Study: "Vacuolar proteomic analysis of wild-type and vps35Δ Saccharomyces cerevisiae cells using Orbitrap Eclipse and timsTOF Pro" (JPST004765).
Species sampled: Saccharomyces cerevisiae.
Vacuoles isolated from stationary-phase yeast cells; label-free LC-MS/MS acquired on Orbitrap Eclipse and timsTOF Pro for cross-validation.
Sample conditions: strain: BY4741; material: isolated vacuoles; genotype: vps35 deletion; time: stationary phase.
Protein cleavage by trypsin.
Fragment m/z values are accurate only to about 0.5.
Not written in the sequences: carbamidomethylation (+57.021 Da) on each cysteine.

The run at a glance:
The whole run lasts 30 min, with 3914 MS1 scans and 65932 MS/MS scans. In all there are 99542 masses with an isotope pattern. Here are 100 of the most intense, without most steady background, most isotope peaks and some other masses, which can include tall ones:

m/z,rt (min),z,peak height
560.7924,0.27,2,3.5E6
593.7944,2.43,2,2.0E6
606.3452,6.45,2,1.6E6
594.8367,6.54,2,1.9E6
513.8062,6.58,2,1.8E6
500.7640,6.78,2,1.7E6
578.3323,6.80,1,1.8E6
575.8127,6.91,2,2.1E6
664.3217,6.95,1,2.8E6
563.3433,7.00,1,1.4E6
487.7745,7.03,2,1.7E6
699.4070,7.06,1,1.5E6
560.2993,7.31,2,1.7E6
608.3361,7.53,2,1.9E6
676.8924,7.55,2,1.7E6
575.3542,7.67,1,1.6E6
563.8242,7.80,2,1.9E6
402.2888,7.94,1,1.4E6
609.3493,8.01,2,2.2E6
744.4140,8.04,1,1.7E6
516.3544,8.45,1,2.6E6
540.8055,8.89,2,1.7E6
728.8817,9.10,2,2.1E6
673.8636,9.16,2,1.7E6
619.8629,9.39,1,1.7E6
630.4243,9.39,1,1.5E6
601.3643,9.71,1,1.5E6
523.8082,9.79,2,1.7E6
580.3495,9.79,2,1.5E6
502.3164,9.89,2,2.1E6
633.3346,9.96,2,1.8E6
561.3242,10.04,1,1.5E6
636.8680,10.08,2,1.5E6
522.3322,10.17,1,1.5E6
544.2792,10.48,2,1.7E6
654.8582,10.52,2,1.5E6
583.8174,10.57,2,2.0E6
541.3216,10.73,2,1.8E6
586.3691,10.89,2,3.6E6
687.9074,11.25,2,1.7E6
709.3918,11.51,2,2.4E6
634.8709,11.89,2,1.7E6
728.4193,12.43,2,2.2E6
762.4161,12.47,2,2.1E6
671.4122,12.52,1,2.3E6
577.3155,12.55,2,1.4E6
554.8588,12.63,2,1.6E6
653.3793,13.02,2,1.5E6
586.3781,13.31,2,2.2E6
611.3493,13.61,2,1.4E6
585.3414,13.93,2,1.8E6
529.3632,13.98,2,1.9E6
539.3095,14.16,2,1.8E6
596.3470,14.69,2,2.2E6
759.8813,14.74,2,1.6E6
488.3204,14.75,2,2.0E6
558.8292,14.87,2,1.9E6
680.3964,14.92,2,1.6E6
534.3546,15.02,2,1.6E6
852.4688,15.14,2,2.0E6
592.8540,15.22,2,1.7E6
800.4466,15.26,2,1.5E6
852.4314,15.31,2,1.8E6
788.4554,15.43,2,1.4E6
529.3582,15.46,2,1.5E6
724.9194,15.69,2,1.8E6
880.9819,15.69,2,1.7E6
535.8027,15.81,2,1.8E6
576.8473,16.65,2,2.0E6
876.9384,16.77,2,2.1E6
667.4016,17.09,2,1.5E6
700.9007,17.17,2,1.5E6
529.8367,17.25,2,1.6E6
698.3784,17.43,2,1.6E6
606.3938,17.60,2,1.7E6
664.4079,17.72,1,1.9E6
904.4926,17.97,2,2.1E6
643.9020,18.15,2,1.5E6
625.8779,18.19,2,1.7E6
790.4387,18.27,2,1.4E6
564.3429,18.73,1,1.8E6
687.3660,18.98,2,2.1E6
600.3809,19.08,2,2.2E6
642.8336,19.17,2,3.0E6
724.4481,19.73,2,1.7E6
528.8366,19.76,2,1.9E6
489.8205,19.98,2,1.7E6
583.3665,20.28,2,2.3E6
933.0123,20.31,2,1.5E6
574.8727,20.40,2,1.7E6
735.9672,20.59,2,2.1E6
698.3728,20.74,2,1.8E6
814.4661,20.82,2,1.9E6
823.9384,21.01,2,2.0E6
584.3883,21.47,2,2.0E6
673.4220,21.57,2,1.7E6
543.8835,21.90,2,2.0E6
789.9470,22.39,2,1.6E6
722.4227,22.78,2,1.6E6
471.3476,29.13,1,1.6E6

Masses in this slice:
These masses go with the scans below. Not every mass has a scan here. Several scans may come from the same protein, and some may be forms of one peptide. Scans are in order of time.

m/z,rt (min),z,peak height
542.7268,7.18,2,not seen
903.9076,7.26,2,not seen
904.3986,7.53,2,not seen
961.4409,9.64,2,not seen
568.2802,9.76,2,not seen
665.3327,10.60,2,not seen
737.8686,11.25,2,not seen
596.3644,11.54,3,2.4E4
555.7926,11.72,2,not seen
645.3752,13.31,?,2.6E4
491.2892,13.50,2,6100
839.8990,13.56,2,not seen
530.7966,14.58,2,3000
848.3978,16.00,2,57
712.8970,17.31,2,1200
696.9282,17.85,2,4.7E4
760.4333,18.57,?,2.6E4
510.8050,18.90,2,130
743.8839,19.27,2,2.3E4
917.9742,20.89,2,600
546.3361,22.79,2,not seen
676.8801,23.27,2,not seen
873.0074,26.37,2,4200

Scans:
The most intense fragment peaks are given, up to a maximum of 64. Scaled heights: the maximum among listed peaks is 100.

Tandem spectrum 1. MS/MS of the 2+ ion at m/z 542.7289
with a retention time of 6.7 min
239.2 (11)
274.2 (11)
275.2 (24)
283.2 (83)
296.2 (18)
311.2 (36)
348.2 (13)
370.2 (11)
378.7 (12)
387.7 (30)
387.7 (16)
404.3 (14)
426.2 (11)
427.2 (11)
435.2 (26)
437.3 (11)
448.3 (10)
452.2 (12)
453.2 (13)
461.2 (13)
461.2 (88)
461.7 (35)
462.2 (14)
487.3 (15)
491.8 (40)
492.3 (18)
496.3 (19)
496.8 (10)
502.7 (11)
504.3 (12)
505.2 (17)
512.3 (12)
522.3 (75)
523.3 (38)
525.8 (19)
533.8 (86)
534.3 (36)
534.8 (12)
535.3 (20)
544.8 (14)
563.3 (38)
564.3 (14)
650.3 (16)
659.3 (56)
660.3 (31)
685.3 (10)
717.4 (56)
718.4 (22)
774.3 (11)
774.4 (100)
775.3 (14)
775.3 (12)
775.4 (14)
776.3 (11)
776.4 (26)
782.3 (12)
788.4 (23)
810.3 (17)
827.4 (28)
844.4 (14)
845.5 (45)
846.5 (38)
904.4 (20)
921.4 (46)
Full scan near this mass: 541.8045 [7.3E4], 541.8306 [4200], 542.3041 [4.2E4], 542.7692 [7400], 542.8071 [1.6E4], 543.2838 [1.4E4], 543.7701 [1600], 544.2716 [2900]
Best hit: YFDHSCQK
Match confidence: high
From: Autophagy-related protein 39 (ATG39, Q06159)
Ion assignments: y2 (275.2) | a2 (283.2) | b2 (311.2) | y6 2+ (387.7) | b3 (426.2) | y3 (435.2) | y7 2+ (461.2) | y4-H2O (504.3) | y4-NH3 (505.2) | y4 (522.3) | p-H2O 2+ (533.8) | b4 (563.3) | b4 isotope (564.3) | b5 (650.3) | y5 (659.3) | y5 isotope (660.3) | y6 (774.4) | y6 isotope (775.3) | b6 (810.3) | y7-NH3 (904.4) | y7 (921.4)

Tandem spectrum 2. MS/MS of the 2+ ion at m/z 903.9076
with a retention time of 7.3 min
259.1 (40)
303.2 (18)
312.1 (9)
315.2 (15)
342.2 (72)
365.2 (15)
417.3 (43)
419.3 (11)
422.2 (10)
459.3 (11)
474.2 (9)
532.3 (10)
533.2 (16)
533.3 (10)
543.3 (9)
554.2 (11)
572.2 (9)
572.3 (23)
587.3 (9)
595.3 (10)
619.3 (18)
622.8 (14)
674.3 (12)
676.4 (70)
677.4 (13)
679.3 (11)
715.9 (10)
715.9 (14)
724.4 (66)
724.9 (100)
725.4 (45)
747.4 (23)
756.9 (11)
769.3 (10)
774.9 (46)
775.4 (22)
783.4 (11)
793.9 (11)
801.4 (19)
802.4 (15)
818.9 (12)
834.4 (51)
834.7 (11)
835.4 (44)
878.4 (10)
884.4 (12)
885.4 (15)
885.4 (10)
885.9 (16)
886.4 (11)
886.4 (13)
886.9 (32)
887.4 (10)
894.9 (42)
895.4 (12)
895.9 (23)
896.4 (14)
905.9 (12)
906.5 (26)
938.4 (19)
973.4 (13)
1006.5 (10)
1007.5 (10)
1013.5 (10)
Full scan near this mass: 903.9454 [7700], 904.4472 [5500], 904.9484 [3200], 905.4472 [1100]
Best hit: NGSTPDTQTASAGSDNVGK
Match confidence: high
From: Guanine nucleotide-binding protein alpha-2 subunit (GPA2, P10823)
Ion assignments: b3 (259.1) | y3 (303.2) | b4-H2O (342.2) | y4 (417.3) | y5 (532.3) | b6-H2O (554.2) | b6 (572.3) | y6 (619.3) | y7 (676.4) | y7 isotope (677.4) | y15 2+ (724.4) | y8 (747.4) | y16 2+ (774.9) | b8-H2O (783.4) | b8 (801.4) | y9 (834.4) | b9-H2O (884.4) | b9-NH3 (885.4) | p-H2O 2+ (894.9) | b10 (973.4) | y11 (1006.5)

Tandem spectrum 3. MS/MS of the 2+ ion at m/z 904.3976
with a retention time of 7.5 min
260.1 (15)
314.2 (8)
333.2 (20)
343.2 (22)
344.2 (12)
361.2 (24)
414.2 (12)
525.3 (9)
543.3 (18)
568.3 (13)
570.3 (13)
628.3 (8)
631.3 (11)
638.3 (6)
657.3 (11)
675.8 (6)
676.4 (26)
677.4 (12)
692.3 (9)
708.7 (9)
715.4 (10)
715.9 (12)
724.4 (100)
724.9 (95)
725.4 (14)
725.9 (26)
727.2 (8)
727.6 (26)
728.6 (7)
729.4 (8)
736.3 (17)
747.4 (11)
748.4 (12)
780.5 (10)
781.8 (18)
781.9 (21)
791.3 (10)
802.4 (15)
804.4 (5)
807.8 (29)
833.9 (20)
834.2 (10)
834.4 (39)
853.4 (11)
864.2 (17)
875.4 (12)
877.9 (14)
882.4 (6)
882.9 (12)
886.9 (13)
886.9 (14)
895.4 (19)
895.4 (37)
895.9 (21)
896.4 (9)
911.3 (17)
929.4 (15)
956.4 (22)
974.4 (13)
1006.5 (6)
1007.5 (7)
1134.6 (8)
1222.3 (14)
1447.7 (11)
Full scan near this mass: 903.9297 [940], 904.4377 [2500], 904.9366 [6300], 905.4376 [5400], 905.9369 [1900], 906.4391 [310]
Relative to scan 2, the neutral mass is about 0.98 Da heavier. Shared peaks include that scan's y7, y8, y9, y11 and y15 2+.
Best hit: N[Deamidated]GSTPDTQTASAGSDNVGK
Match confidence: fairly high
From: Guanine nucleotide-binding protein alpha-2 subunit (GPA2, P10823)
Ion assignments: b3 (260.1) | a4 (333.2) | b4-H2O (343.2) | b4 (361.2) | b7-NH3 (657.3) | y14 2+ (675.8) | y7 (676.4) | y7 isotope (677.4) | y15 2+ (724.4) | y8-H2O (729.4) | y8 (747.4) | b8 (802.4) | y9 (834.4) | a9 (875.4) | p-H2O 2+ (895.4) | b10-H2O (956.4) | b10 (974.4) | y11 (1006.5) | y12 (1134.6) | y15 (1447.7)

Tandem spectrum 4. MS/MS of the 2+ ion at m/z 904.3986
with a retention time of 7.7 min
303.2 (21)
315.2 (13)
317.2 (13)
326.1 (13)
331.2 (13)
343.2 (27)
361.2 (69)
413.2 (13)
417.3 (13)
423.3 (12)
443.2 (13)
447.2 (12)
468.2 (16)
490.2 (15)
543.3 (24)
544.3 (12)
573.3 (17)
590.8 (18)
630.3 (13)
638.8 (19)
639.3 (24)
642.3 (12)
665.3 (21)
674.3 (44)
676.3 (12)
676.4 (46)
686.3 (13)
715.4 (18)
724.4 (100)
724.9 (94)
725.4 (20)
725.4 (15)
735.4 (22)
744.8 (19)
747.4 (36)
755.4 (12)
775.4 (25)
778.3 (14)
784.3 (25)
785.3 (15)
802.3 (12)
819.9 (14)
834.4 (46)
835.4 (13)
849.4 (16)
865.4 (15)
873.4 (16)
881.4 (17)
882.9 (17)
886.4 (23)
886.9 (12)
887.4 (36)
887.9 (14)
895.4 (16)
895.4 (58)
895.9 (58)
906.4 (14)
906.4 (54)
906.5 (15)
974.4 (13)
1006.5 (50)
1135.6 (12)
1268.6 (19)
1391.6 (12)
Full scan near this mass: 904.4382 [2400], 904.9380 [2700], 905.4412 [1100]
Same precursor as scan 3 and at about the same time. Recurring here: scan 3's b4, b8, b10, y7, y8, y9, y11 and y15 2+.
Best hit: N[Deamidated]GSTPDTQTASAGSDNVGK
Match confidence: medium
Next best: NGSTPDTQ[Deamidated]TASAGSDNVGK, very low
Same sequence; the site is what is uncertain.
From: Guanine nucleotide-binding protein alpha-2 subunit (GPA2, P10823)
Ion assignments under the best match: y3 (303.2) | b4-H2O (343.2) | b4 (361.2) | y4 (417.3) | b6 (573.3) | b7 (674.3) | y7 (676.4) | y15 2+ (724.4) | y8 (747.4) | b8-H2O (784.3) | b8 (802.3) | y9 (834.4) | y9 isotope (835.4) | b9-NH3 (886.4) | p-H2O 2+ (895.4) | b10 (974.4) | y11 (1006.5) | b15 (1391.6)

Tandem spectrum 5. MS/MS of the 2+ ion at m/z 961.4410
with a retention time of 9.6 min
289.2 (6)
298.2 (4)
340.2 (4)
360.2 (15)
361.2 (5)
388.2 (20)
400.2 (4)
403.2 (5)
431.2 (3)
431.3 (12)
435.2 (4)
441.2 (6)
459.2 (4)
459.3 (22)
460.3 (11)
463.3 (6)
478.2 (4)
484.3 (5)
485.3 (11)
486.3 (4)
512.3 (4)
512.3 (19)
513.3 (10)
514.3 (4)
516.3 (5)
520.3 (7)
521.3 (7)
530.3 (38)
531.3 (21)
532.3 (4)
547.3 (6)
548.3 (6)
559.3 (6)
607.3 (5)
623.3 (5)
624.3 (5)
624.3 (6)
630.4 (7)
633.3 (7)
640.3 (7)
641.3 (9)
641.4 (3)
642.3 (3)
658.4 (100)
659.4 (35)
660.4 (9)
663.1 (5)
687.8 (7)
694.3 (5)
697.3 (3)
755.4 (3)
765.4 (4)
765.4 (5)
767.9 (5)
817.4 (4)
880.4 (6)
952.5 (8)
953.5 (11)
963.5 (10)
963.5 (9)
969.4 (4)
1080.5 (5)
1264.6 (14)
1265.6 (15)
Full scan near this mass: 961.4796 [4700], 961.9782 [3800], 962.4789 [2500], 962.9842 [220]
Best hit: SSNVAAQPSLSDASSGSNDK
Match confidence: high
From: Guanine nucleotide-binding protein alpha-2 subunit (GPA2, P10823)
Ion assignments: b3 (289.2) | a4 (360.2) | b4 (388.2) | a5 (431.3) | b5-H2O (441.2) | b5 (459.3) | y4 (463.3) | y10 2+ (484.3) | b6-H2O (512.3) | y5 (520.3) | b6 (530.3) | y6 (607.3) | a7 (630.4) | b7-H2O (640.3) | b7-NH3 (641.3) | b7 (658.4) | b7 isotope (659.4) | y7 (694.3) | b8 (755.4) | y8 (765.4) | y16 2+ (767.9) | y17 2+ (817.4) | y9 (880.4) | p-H2O 2+ (952.5) | y11 (1080.5) | y13 (1264.6)

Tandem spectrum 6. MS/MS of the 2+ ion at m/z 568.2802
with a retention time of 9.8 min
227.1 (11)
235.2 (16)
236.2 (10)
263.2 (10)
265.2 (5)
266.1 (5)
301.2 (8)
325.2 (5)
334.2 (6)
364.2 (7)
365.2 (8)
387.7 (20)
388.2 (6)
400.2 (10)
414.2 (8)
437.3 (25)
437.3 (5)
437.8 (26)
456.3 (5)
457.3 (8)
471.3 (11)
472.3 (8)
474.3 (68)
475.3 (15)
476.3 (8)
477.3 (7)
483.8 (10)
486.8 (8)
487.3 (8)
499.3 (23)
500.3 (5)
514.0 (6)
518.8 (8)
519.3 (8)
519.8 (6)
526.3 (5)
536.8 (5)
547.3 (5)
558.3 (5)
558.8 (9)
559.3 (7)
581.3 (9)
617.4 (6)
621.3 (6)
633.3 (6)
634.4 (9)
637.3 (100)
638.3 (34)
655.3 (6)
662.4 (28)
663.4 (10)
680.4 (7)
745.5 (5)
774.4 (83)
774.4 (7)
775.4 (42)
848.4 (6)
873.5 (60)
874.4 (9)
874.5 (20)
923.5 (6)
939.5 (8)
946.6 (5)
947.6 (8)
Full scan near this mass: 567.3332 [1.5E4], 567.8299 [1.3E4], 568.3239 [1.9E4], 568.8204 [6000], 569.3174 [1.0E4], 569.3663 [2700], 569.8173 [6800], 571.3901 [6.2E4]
Best hit: YVVHYPSDR
Match confidence: high
From: Plasma membrane-associated coenzyme Q6 reductase PGA3 (PGA3, Q12746)
Ion assignments: a2 (235.2) | b2 (263.2) | a3 (334.2) | y6 2+ (387.7) | y7 2+ (437.3) | y4-H2O (456.3) | y4-NH3 (457.3) | a4 (471.3) | y4 (474.3) | y4 isotope (475.3) | y8 2+ (486.8) | b4 (499.3) | b4 isotope (500.3) | p-H2O 2+ (559.3) | a5 (634.4) | y5 (637.3) | y5 isotope (638.3) | b5 (662.4) | b5 isotope (663.4) | y6 (774.4) | y7 (873.5) | y7 isotope (874.4)

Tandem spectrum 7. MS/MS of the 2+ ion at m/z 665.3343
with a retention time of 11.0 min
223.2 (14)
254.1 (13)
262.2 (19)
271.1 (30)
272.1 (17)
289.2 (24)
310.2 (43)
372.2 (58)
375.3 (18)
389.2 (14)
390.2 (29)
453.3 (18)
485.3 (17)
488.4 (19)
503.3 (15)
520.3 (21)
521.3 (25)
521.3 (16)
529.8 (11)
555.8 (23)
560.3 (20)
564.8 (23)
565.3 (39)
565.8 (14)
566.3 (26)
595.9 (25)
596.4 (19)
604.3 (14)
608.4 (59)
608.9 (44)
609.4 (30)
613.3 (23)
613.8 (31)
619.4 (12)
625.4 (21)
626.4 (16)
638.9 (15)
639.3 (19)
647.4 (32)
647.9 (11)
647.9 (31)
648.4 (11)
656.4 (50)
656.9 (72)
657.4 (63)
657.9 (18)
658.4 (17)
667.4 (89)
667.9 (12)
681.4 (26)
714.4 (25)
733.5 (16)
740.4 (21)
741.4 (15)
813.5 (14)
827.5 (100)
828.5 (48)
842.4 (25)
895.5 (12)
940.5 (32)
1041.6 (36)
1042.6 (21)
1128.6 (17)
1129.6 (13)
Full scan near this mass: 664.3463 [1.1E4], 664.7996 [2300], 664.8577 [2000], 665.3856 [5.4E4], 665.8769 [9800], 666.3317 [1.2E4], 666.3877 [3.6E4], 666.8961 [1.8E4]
Best hit: NSSTLSDHIIDK
Match confidence: high
From: Autophagy-related protein 39 (ATG39, Q06159)
Ion assignments: y2 (262.2) | b3-H2O (271.1) | b3 (289.2) | b4-H2O (372.2) | y3 (375.3) | b4 (390.2) | b5-H2O (485.3) | y4 (488.4) | b5 (503.3) | y9 2+ (521.3) | y10 2+ (564.8) | y11 2+ or y5-NH3 (608.4) | y5 (625.4) | p-H2O 2+ (656.4) | y6 (740.4) | y7 (827.5) | y7 isotope (828.5) | b8 (842.4) | y8 (940.5) | y9 (1041.6) | y9 isotope (1042.6) | y10 (1128.6) | y10 isotope (1129.6)

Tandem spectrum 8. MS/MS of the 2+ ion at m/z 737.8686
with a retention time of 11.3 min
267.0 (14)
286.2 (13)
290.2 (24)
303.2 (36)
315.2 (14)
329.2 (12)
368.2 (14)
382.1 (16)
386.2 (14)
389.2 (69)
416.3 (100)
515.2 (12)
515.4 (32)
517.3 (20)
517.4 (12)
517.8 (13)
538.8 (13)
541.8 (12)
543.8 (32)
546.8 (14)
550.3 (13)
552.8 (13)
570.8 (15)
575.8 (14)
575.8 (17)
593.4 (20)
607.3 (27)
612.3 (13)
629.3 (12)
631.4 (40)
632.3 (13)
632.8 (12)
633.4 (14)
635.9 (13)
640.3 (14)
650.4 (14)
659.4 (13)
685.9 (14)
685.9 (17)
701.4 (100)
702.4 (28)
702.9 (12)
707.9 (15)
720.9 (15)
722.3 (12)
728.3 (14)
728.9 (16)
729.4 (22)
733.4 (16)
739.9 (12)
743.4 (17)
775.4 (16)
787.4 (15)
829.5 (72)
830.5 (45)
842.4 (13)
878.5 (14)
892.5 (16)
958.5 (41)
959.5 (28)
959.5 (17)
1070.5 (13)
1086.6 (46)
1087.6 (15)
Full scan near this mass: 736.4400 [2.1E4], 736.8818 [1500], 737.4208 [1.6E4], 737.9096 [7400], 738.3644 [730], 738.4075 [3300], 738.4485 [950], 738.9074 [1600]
Best hit: ASMVQEQGEVIQR
Match confidence: high
From: Integral membrane protein SED5 (SED5, Q01590)
Ion assignments: y2-NH3 (286.2) | b3 (290.2) | y2 (303.2) | b4 (389.2) | y3 (416.3) | y4 (515.4) | b5 (517.3) | y9 2+ (543.8) | y10 2+ (593.4) | b6-NH3 (629.3) | y6 (701.4) | y6 isotope (702.4) | p-H2O 2+ (728.9) | y7 (829.5) | y7 isotope (830.5) | y8 (958.5) | y8 isotope (959.5) | y9 (1086.6) | y9 isotope (1087.6)

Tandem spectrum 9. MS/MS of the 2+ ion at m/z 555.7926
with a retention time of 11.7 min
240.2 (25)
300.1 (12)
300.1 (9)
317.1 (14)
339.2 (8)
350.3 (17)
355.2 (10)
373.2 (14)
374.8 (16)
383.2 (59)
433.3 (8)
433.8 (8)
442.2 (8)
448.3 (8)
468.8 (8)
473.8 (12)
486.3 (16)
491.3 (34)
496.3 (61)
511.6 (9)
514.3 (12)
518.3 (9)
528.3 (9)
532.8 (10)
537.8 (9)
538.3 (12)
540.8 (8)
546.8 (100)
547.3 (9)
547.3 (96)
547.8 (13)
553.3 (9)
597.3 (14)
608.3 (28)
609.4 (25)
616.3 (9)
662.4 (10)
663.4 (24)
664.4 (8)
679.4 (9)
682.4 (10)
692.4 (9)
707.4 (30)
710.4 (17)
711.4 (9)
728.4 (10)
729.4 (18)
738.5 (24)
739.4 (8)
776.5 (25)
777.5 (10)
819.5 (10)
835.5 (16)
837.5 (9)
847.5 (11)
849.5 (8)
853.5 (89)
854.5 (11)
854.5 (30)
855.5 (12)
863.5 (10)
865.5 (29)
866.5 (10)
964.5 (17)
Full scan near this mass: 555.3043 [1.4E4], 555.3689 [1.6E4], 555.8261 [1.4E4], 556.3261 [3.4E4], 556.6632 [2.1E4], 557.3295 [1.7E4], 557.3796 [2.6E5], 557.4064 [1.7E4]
Best hit: EKDELLHVQ
Match confidence: high
From: Ribosome biogenesis protein YTM1 (YTM1, Q12024)
Ion assignments: b2-H2O (240.2) | b3-H2O (355.2) | b3 (373.2) | y3 (383.2) | b7 2+ (433.3) | y8 2+ (491.3) | y4 (496.3) | p-H2O 2+ (546.8) | b5-H2O (597.3) | y5 (609.4) | b6-H2O (710.4) | b6 (728.4) | y6 (738.5) | y6 isotope (739.4) | y7-H2O (835.5) | b7-H2O (847.5) | y7 (853.5) | y7 isotope (854.5) | b7 (865.5) | b7 isotope (866.5) | b8 (964.5)

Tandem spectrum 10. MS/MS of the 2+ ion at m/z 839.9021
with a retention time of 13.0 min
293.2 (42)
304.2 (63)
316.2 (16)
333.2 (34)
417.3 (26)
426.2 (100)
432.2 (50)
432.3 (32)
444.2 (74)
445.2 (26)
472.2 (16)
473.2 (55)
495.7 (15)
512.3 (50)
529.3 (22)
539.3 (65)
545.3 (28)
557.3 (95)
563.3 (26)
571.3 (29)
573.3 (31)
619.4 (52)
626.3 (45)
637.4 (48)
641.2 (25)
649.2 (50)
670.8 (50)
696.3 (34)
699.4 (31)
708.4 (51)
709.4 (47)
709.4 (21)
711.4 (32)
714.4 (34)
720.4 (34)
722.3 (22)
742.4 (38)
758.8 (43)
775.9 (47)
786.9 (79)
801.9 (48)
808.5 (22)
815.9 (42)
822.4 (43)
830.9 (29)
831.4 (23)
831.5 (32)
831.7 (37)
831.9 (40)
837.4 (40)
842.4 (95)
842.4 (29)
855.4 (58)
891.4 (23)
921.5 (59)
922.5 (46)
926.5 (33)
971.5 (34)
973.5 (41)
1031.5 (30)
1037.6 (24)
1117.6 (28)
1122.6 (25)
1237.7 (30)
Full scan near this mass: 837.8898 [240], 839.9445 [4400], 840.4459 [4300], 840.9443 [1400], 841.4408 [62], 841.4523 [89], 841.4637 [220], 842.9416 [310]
Best hit: EEGQLSNNVYLQER
Match confidence: high
From: Integral membrane protein SED5 (SED5, Q01590)
Ion assignments: y2 (304.2) | b3 (316.2) | b4-H2O (426.2) | y3 (432.2) | b4 (444.2) | b4 isotope (445.2) | a5 (529.3) | b5-H2O (539.3) | y4 (545.3) | b5 (557.3) | b6-H2O (626.3) | y5 (708.4) | p-H2O 2+ (830.9) | y7 (921.5) | b9 (971.5) | b10-NH3 (1117.6) | y9 (1122.6)

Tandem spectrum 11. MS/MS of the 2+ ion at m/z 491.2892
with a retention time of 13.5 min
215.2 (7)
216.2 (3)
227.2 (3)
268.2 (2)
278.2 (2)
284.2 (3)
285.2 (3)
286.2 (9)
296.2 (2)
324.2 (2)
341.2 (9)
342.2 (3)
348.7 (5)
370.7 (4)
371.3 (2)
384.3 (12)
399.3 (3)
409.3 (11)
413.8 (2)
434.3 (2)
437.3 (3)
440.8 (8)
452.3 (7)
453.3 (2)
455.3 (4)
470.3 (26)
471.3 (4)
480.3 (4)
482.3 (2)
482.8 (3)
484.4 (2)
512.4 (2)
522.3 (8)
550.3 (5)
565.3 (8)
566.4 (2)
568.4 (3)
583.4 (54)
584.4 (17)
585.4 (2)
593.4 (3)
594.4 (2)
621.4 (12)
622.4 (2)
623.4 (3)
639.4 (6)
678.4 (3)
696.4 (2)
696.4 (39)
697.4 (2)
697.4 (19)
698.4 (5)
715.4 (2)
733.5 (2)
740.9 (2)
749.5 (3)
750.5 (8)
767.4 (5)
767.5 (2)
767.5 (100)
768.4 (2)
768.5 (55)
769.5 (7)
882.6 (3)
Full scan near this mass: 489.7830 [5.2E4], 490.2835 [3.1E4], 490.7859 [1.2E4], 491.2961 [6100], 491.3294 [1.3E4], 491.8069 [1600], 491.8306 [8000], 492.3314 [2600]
Best hit: TLAILEGHK
Match confidence: high
From: Ribosome biogenesis protein YTM1 (YTM1, Q12024)
Ion assignments: b2 (215.2) | b3-H2O (268.2) | y2 (284.2) | b3 (286.2) | y3 (341.2) | y6 2+ (348.7) | a4 (371.3) | y7 2+ (384.3) | b4 (399.3) | b8-H2O 2+ (409.3) | y8 2+ (440.8) | y4-H2O (452.3) | y4 (470.3) | y4 isotope (471.3) | b5 (512.4) | y5-H2O (565.3) | y5 (583.4) | y5 isotope (584.4) | b6-H2O (623.4) | y6-H2O (678.4) | y6 (696.4) | y6 isotope (697.4) | b7 (698.4) | y7-H2O (749.5) | y7-NH3 (750.5) | y7 (767.5) | y7 isotope (768.4)

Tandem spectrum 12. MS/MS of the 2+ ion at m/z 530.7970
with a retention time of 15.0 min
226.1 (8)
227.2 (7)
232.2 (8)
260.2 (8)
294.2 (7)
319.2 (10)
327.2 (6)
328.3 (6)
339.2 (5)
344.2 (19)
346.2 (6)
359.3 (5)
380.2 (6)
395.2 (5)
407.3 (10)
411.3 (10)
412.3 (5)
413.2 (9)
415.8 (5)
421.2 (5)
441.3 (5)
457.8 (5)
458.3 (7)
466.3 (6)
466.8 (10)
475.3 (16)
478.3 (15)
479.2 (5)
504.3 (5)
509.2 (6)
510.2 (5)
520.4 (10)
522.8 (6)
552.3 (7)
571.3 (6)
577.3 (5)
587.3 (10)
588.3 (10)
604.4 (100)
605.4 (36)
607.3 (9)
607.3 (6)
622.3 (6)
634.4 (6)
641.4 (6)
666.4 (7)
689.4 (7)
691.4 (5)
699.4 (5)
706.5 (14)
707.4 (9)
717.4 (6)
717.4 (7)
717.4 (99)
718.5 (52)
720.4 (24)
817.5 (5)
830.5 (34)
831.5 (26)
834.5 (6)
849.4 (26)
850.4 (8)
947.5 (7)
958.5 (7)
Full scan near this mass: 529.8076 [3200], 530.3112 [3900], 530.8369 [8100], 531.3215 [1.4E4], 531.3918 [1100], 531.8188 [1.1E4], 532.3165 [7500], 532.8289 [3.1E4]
Best hit: ETILENTLK
Match confidence: high
From: Guanine nucleotide-binding protein alpha-2 subunit (GPA2, P10823)
Ion assignments: y2 (260.2) | b3 (344.2) | y6 2+ (359.3) | y7 2+ (415.8) | y4-NH3 (458.3) | y8 2+ (466.3) | y4 (475.3) | y5-NH3 (587.3) | y5 (604.4) | y5 isotope (605.4) | y6-H2O (699.4) | y6 (717.4) | y6 isotope (718.5) | y7 (830.5)

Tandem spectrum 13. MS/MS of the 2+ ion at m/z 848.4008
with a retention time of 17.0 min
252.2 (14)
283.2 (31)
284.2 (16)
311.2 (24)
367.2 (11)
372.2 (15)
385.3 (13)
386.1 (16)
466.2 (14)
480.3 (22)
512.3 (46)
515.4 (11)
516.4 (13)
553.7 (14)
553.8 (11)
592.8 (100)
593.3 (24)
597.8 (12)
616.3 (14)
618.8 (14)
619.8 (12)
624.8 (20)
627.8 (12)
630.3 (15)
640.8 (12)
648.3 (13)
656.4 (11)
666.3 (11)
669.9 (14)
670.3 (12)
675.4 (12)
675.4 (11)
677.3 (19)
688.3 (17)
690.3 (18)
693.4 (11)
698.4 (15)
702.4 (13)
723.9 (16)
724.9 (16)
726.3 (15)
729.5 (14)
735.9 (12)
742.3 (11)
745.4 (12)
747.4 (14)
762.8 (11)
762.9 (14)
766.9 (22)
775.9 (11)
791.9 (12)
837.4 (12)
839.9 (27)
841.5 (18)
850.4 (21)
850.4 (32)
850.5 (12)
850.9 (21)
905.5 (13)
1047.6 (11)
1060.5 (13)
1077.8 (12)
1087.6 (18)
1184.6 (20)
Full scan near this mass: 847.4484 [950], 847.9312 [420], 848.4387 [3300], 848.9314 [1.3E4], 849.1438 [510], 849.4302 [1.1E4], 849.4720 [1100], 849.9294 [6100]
Best hit: YFSNPDDENVINLR
Match confidence: fairly high
From: Chromosomal passenger complex protein BIR1 (BIR1, P47134)
Ion assignments: a2 (283.2) | b2 (311.2) | y3-NH3 (385.3) | b4 (512.3) | y4 (515.4) | y10 2+ (592.8) | y12 2+ (693.4) | y13 2+ (766.9) | y9 (1087.6) | y10 (1184.6)

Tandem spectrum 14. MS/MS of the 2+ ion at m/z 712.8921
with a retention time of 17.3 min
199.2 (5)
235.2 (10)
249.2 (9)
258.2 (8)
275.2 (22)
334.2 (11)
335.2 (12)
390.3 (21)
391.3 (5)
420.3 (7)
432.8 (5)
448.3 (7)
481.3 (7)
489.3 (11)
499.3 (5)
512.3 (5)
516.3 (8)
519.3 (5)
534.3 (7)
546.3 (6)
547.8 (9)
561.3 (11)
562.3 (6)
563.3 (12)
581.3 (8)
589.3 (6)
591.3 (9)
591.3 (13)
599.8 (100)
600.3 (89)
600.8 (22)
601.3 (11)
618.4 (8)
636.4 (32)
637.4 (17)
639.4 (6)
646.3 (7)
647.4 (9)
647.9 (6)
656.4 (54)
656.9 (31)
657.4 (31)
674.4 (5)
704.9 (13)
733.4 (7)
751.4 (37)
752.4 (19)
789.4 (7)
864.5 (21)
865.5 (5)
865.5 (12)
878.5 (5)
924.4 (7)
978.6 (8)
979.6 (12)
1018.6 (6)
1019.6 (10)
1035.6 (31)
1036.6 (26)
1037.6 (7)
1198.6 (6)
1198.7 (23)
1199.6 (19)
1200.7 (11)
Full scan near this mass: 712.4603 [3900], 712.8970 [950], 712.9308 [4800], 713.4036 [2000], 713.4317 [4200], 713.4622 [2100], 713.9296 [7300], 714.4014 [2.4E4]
Best hit: LLYGNIDFVDKK
Match confidence: high
From: Autophagy-related protein 39 (ATG39, Q06159)
Ion assignments: a2 (199.2) | y2-NH3 (258.2) | y2 (275.2) | y3 or b3 (390.3) | y7 2+ (432.8) | y4 (489.3) | b5 (561.3) | y10 2+ (599.8) | y5-H2O (618.4) | y5 (636.4) | y5 isotope (637.4) | a6 (646.3) | y11-H2O 2+ (647.4) | y11 2+ or b6-H2O (656.4) | b6 (674.4) | y6-H2O (733.4) | y6 (751.4) | y6 isotope (752.4) | b7 (789.4) | y7 (864.5) | y7 isotope (865.5) | y8 (978.6) | y9 (1035.6) | y9 isotope (1036.6) | y10 (1198.7) | y10 isotope (1199.6)

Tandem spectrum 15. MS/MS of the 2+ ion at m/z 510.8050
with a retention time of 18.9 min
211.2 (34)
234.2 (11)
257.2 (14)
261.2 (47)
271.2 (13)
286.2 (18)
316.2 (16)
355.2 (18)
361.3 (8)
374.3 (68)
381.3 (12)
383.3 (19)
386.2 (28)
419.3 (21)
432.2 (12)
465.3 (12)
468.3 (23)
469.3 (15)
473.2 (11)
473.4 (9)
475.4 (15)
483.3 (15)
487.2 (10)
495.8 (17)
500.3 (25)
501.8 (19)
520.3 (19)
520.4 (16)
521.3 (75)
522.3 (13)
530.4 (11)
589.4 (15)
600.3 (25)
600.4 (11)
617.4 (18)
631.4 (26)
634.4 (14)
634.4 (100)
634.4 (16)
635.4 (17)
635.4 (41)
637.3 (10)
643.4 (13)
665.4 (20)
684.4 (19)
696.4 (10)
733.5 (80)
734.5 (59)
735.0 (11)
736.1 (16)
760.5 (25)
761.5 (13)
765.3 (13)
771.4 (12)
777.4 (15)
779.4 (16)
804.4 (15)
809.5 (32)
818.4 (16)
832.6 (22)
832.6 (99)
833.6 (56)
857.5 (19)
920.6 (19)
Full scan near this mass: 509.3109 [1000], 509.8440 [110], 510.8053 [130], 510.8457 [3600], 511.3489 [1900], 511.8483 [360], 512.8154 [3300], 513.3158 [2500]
Best hit: TSVVLFLNK
Match confidence: high
From: Guanine nucleotide-binding protein alpha-2 subunit (GPA2, P10823)
Ion assignments: y2 (261.2) | y3 (374.3) | b5 (500.3) | p-H2O 2+ (501.8) | y4 (521.3) | y4 isotope (522.3) | y5-NH3 (617.4) | y5 (634.4) | y6 (733.5) | b7 (760.5) | b7 isotope (761.5) | y7 (832.6) | y7 isotope (833.6) | b8-NH3 (857.5)

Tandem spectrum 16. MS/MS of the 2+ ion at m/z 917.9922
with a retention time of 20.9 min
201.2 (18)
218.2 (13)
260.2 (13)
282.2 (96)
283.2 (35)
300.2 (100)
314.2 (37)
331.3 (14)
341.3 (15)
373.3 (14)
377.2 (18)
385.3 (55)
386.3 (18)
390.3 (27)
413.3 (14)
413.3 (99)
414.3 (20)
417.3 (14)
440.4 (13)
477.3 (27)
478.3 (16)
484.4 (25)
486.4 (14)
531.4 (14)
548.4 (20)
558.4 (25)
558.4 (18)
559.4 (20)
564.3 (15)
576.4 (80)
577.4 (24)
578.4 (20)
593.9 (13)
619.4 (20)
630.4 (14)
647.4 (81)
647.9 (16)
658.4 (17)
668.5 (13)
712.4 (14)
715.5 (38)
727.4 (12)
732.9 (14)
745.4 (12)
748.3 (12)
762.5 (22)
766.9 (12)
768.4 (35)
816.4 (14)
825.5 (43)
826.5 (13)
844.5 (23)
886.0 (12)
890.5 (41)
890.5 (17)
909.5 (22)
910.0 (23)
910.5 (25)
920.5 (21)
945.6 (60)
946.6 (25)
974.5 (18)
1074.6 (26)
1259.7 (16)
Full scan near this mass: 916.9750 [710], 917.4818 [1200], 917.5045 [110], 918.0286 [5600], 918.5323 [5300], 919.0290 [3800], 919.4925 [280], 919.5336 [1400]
Best hit: VSLLYANETENDILLK
Match confidence: high
From: Plasma membrane-associated coenzyme Q6 reductase PGA3 (PGA3, Q12746)
Ion assignments: y2 (260.2) | b3-H2O (282.2) | b3 (300.2) | y3 (373.3) | a4 (385.3) | b4 (413.3) | b4 isotope (414.3) | y4 (486.4) | a5 (548.4) | b5-H2O (558.4) | b5 (576.4) | b5 isotope (577.4) | a6 (619.4) | y11 2+ or b6-NH3 (630.4) | b6 (647.4) | y6 (715.5) | y13 2+ (768.4) | y7 (844.5) | b8 (890.5) | y8 (945.6) | y8 isotope (946.6) | b9-NH3 (974.5) | y9 (1074.6) | y11 (1259.7)

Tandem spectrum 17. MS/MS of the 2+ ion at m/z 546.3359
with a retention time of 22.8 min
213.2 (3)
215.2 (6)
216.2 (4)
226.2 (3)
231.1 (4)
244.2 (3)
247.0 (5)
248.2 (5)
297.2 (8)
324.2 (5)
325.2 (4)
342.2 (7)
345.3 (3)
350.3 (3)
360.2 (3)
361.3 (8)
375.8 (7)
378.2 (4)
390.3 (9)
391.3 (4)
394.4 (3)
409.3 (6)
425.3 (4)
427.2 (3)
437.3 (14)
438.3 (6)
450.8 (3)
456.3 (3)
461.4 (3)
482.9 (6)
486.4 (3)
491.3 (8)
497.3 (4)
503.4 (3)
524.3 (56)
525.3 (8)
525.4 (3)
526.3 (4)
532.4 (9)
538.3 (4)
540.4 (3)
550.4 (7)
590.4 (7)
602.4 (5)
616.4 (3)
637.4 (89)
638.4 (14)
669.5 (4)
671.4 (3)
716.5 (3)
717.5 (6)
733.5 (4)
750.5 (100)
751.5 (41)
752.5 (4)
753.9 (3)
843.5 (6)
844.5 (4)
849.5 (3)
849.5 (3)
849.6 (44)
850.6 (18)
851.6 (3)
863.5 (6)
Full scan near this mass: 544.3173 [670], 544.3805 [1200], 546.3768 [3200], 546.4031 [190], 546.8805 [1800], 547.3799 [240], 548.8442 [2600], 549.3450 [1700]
Best hit: ELVLLYLTK
Match confidence: high
From: Rap1-interacting factor (RIF1, A6ZLL4)
Ion assignments: a2 (215.2) | y2-NH3 (231.1) | y2 (248.2) | b3-H2O (324.2) | b3 (342.2) | y3 (361.3) | b4-H2O (437.3) | b4-H2O isotope (438.3) | y4 (524.3) | y4 isotope (525.3) | a5 (540.4) | b5-H2O (550.4) | y5 (637.4) | y5 isotope (638.4) | y6-NH3 (733.5) | y6 (750.5) | y6 isotope (751.5) | y7 (849.6) | y7 isotope (850.6)

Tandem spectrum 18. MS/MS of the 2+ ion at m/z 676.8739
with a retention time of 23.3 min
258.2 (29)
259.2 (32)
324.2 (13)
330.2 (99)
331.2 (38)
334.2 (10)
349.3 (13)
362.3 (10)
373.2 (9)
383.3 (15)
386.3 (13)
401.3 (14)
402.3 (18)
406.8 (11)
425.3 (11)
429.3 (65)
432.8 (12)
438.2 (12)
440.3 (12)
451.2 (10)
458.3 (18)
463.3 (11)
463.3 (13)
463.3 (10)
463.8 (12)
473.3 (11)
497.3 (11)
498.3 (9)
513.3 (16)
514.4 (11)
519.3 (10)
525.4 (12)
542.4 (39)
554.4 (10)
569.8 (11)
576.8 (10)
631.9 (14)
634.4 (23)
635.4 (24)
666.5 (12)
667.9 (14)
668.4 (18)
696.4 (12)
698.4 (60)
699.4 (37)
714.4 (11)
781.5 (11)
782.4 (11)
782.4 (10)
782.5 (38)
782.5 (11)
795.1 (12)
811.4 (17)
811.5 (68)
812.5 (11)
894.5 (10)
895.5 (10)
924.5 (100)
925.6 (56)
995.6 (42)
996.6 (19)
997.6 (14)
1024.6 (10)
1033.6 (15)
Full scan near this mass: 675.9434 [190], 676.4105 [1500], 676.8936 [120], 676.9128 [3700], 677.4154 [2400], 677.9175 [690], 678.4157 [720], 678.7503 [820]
Best hit: TDLVILWYTTK
Match confidence: high
From: Autophagy-related protein 39 (ATG39, Q06159)
Ion assignments: b3 (330.2) | y3 (349.3) | a4 (401.3) | b4 (429.3) | b5 (542.4) | p-H2O 2+ (667.9) | y5 (698.4) | y6 (811.5) | y6 isotope (812.5) | y7 (924.5) | y7 isotope (925.6)

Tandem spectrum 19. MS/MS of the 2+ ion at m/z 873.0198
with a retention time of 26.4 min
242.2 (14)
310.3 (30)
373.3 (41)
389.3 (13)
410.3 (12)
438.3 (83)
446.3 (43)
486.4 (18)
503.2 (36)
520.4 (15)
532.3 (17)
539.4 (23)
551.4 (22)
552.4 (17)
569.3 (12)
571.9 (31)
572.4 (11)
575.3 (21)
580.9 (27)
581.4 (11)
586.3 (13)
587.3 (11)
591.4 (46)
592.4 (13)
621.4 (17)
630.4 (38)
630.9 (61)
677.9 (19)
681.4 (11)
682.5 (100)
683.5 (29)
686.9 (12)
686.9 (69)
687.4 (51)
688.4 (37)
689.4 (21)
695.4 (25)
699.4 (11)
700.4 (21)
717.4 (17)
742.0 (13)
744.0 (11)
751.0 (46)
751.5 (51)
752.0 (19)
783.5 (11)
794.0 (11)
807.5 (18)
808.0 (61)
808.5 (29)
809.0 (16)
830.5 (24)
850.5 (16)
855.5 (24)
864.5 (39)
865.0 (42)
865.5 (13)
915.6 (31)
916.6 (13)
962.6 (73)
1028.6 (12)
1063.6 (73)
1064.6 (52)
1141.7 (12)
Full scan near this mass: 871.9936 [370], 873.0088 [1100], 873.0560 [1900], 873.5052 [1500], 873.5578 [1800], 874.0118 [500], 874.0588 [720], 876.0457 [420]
Best hit: HLGIVAGGSGITPVLQIL
Match confidence: high
From: Plasma membrane-associated coenzyme Q6 reductase PGA3 (PGA3, Q12746)
Ion assignments: y3 (373.3) | y4 (486.4) | b5 (520.4) | b12 2+ (532.3) | b13 2+ (580.9) | b6 (591.4) | b6 isotope (592.4) | b7-H2O or b14 2+ (630.4) | y6 (682.5) | y6 isotope (683.5) | b15 2+ (686.9) | b8-H2O (687.4) | b16 2+ (751.0) | y7 (783.5) | b17 2+ (807.5) | p-H2O 2+ (864.5) | p-NH3 2+ (865.0) | b11 (962.6) | b12 (1063.6) | b12 isotope (1064.6)

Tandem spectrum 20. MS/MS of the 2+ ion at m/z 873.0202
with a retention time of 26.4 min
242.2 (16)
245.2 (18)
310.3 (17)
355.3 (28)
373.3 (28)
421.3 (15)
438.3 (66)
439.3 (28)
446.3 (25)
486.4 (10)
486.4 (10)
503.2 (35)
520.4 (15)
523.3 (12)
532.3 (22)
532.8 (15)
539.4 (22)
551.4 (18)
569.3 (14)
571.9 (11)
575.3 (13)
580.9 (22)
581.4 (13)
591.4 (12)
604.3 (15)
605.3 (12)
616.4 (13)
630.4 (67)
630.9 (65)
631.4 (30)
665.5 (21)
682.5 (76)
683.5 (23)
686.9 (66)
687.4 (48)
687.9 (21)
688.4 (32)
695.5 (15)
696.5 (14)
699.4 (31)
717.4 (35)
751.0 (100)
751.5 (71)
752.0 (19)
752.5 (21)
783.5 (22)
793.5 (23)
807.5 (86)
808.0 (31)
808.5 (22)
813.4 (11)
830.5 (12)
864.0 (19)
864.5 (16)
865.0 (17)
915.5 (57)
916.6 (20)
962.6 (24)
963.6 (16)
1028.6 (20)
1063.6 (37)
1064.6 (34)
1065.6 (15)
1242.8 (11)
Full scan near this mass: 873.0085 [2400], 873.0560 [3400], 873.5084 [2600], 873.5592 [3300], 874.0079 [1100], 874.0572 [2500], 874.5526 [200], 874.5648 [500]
Same precursor as scan 19 and at about the same time. Recurring here: scan 19's b12, b15 2+, b16 2+, b17 2+, y3, y4, y6 and y7.
Best hit: HLGIVAGGSGITPVLQIL
Match confidence: high
From: Plasma membrane-associated coenzyme Q6 reductase PGA3 (PGA3, Q12746)
Ion assignments: y2 (245.2) | y3-H2O (355.3) | y3 (373.3) | b4 (421.3) | y4 (486.4) | b5 (520.4) | b6 (591.4) | b7-H2O or b14 2+ (630.4) | y6-NH3 (665.5) | y6 (682.5) | y6 isotope (683.5) | b15 2+ (686.9) | b8-H2O (687.4) | b16 2+ (751.0) | y7 (783.5) | b17 2+ (807.5) | p-H2O 2+ (864.0) | b11 (962.6) | b11 isotope (963.6) | b12 (1063.6)

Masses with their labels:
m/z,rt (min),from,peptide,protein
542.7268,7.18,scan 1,YFDHSCQK,ATG39
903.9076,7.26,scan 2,NGSTPDTQTASAGSDNVGK,GPA2
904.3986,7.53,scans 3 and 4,N[Deamidated]GSTPDTQTASAGSDNVGK,GPA2
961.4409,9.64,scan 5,SSNVAAQPSLSDASSGSNDK,GPA2
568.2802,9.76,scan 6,YVVHYPSDR,PGA3
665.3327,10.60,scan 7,NSSTLSDHIIDK,ATG39
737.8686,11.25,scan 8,ASMVQEQGEVIQR,SED5
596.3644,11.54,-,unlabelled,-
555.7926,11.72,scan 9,EKDELLHVQ,YTM1
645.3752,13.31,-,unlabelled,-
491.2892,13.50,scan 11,TLAILEGHK,YTM1
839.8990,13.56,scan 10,EEGQLSNNVYLQER,SED5
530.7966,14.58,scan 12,ETILENTLK,GPA2
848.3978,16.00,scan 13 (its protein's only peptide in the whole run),YFSNPDDENVINLR,BIR1 (rests on one peptide)
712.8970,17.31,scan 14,LLYGNIDFVDKK,ATG39
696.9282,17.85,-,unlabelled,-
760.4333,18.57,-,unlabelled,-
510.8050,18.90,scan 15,TSVVLFLNK,GPA2
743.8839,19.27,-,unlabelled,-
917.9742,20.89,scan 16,VSLLYANETENDILLK,PGA3
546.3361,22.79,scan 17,ELVLLYLTK,RIF1
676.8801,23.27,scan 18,TDLVILWYTTK,ATG39
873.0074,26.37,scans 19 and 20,HLGIVAGGSGITPVLQIL,PGA3

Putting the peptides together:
- Scans 1, 7, 14 and 18: 4 peptides of Autophagy-related protein 39 (ATG39, Q06159). These scans cover residues 124-135, 189-200, 243-253 and 321-328 of its 398 residues.
- Scans 2, 3, 4, 5, 12 and 15: 4 peptides of Guanine nucleotide-binding protein alpha-2 subunit (GPA2, P10823). These scans cover residues 10-28, 103-122, 358-366 and 435-443 of its 449 residues.
- Scans 6, 16, 19 and 20: 3 peptides of Plasma membrane-associated coenzyme Q6 reductase PGA3 (PGA3, Q12746). These scans cover residues 179-196, 209-224 and 241-249 of its 312 residues.
- Scans 8 and 10: 2 peptides of Integral membrane protein SED5 (SED5, Q01590). These scans cover residues 242-255 and 277-289 of its 340 residues.
- Scans 9 and 11: 2 peptides of Ribosome biogenesis protein YTM1 (YTM1, Q12024). These scans cover residues 16-24 and 200-208 of its 460 residues.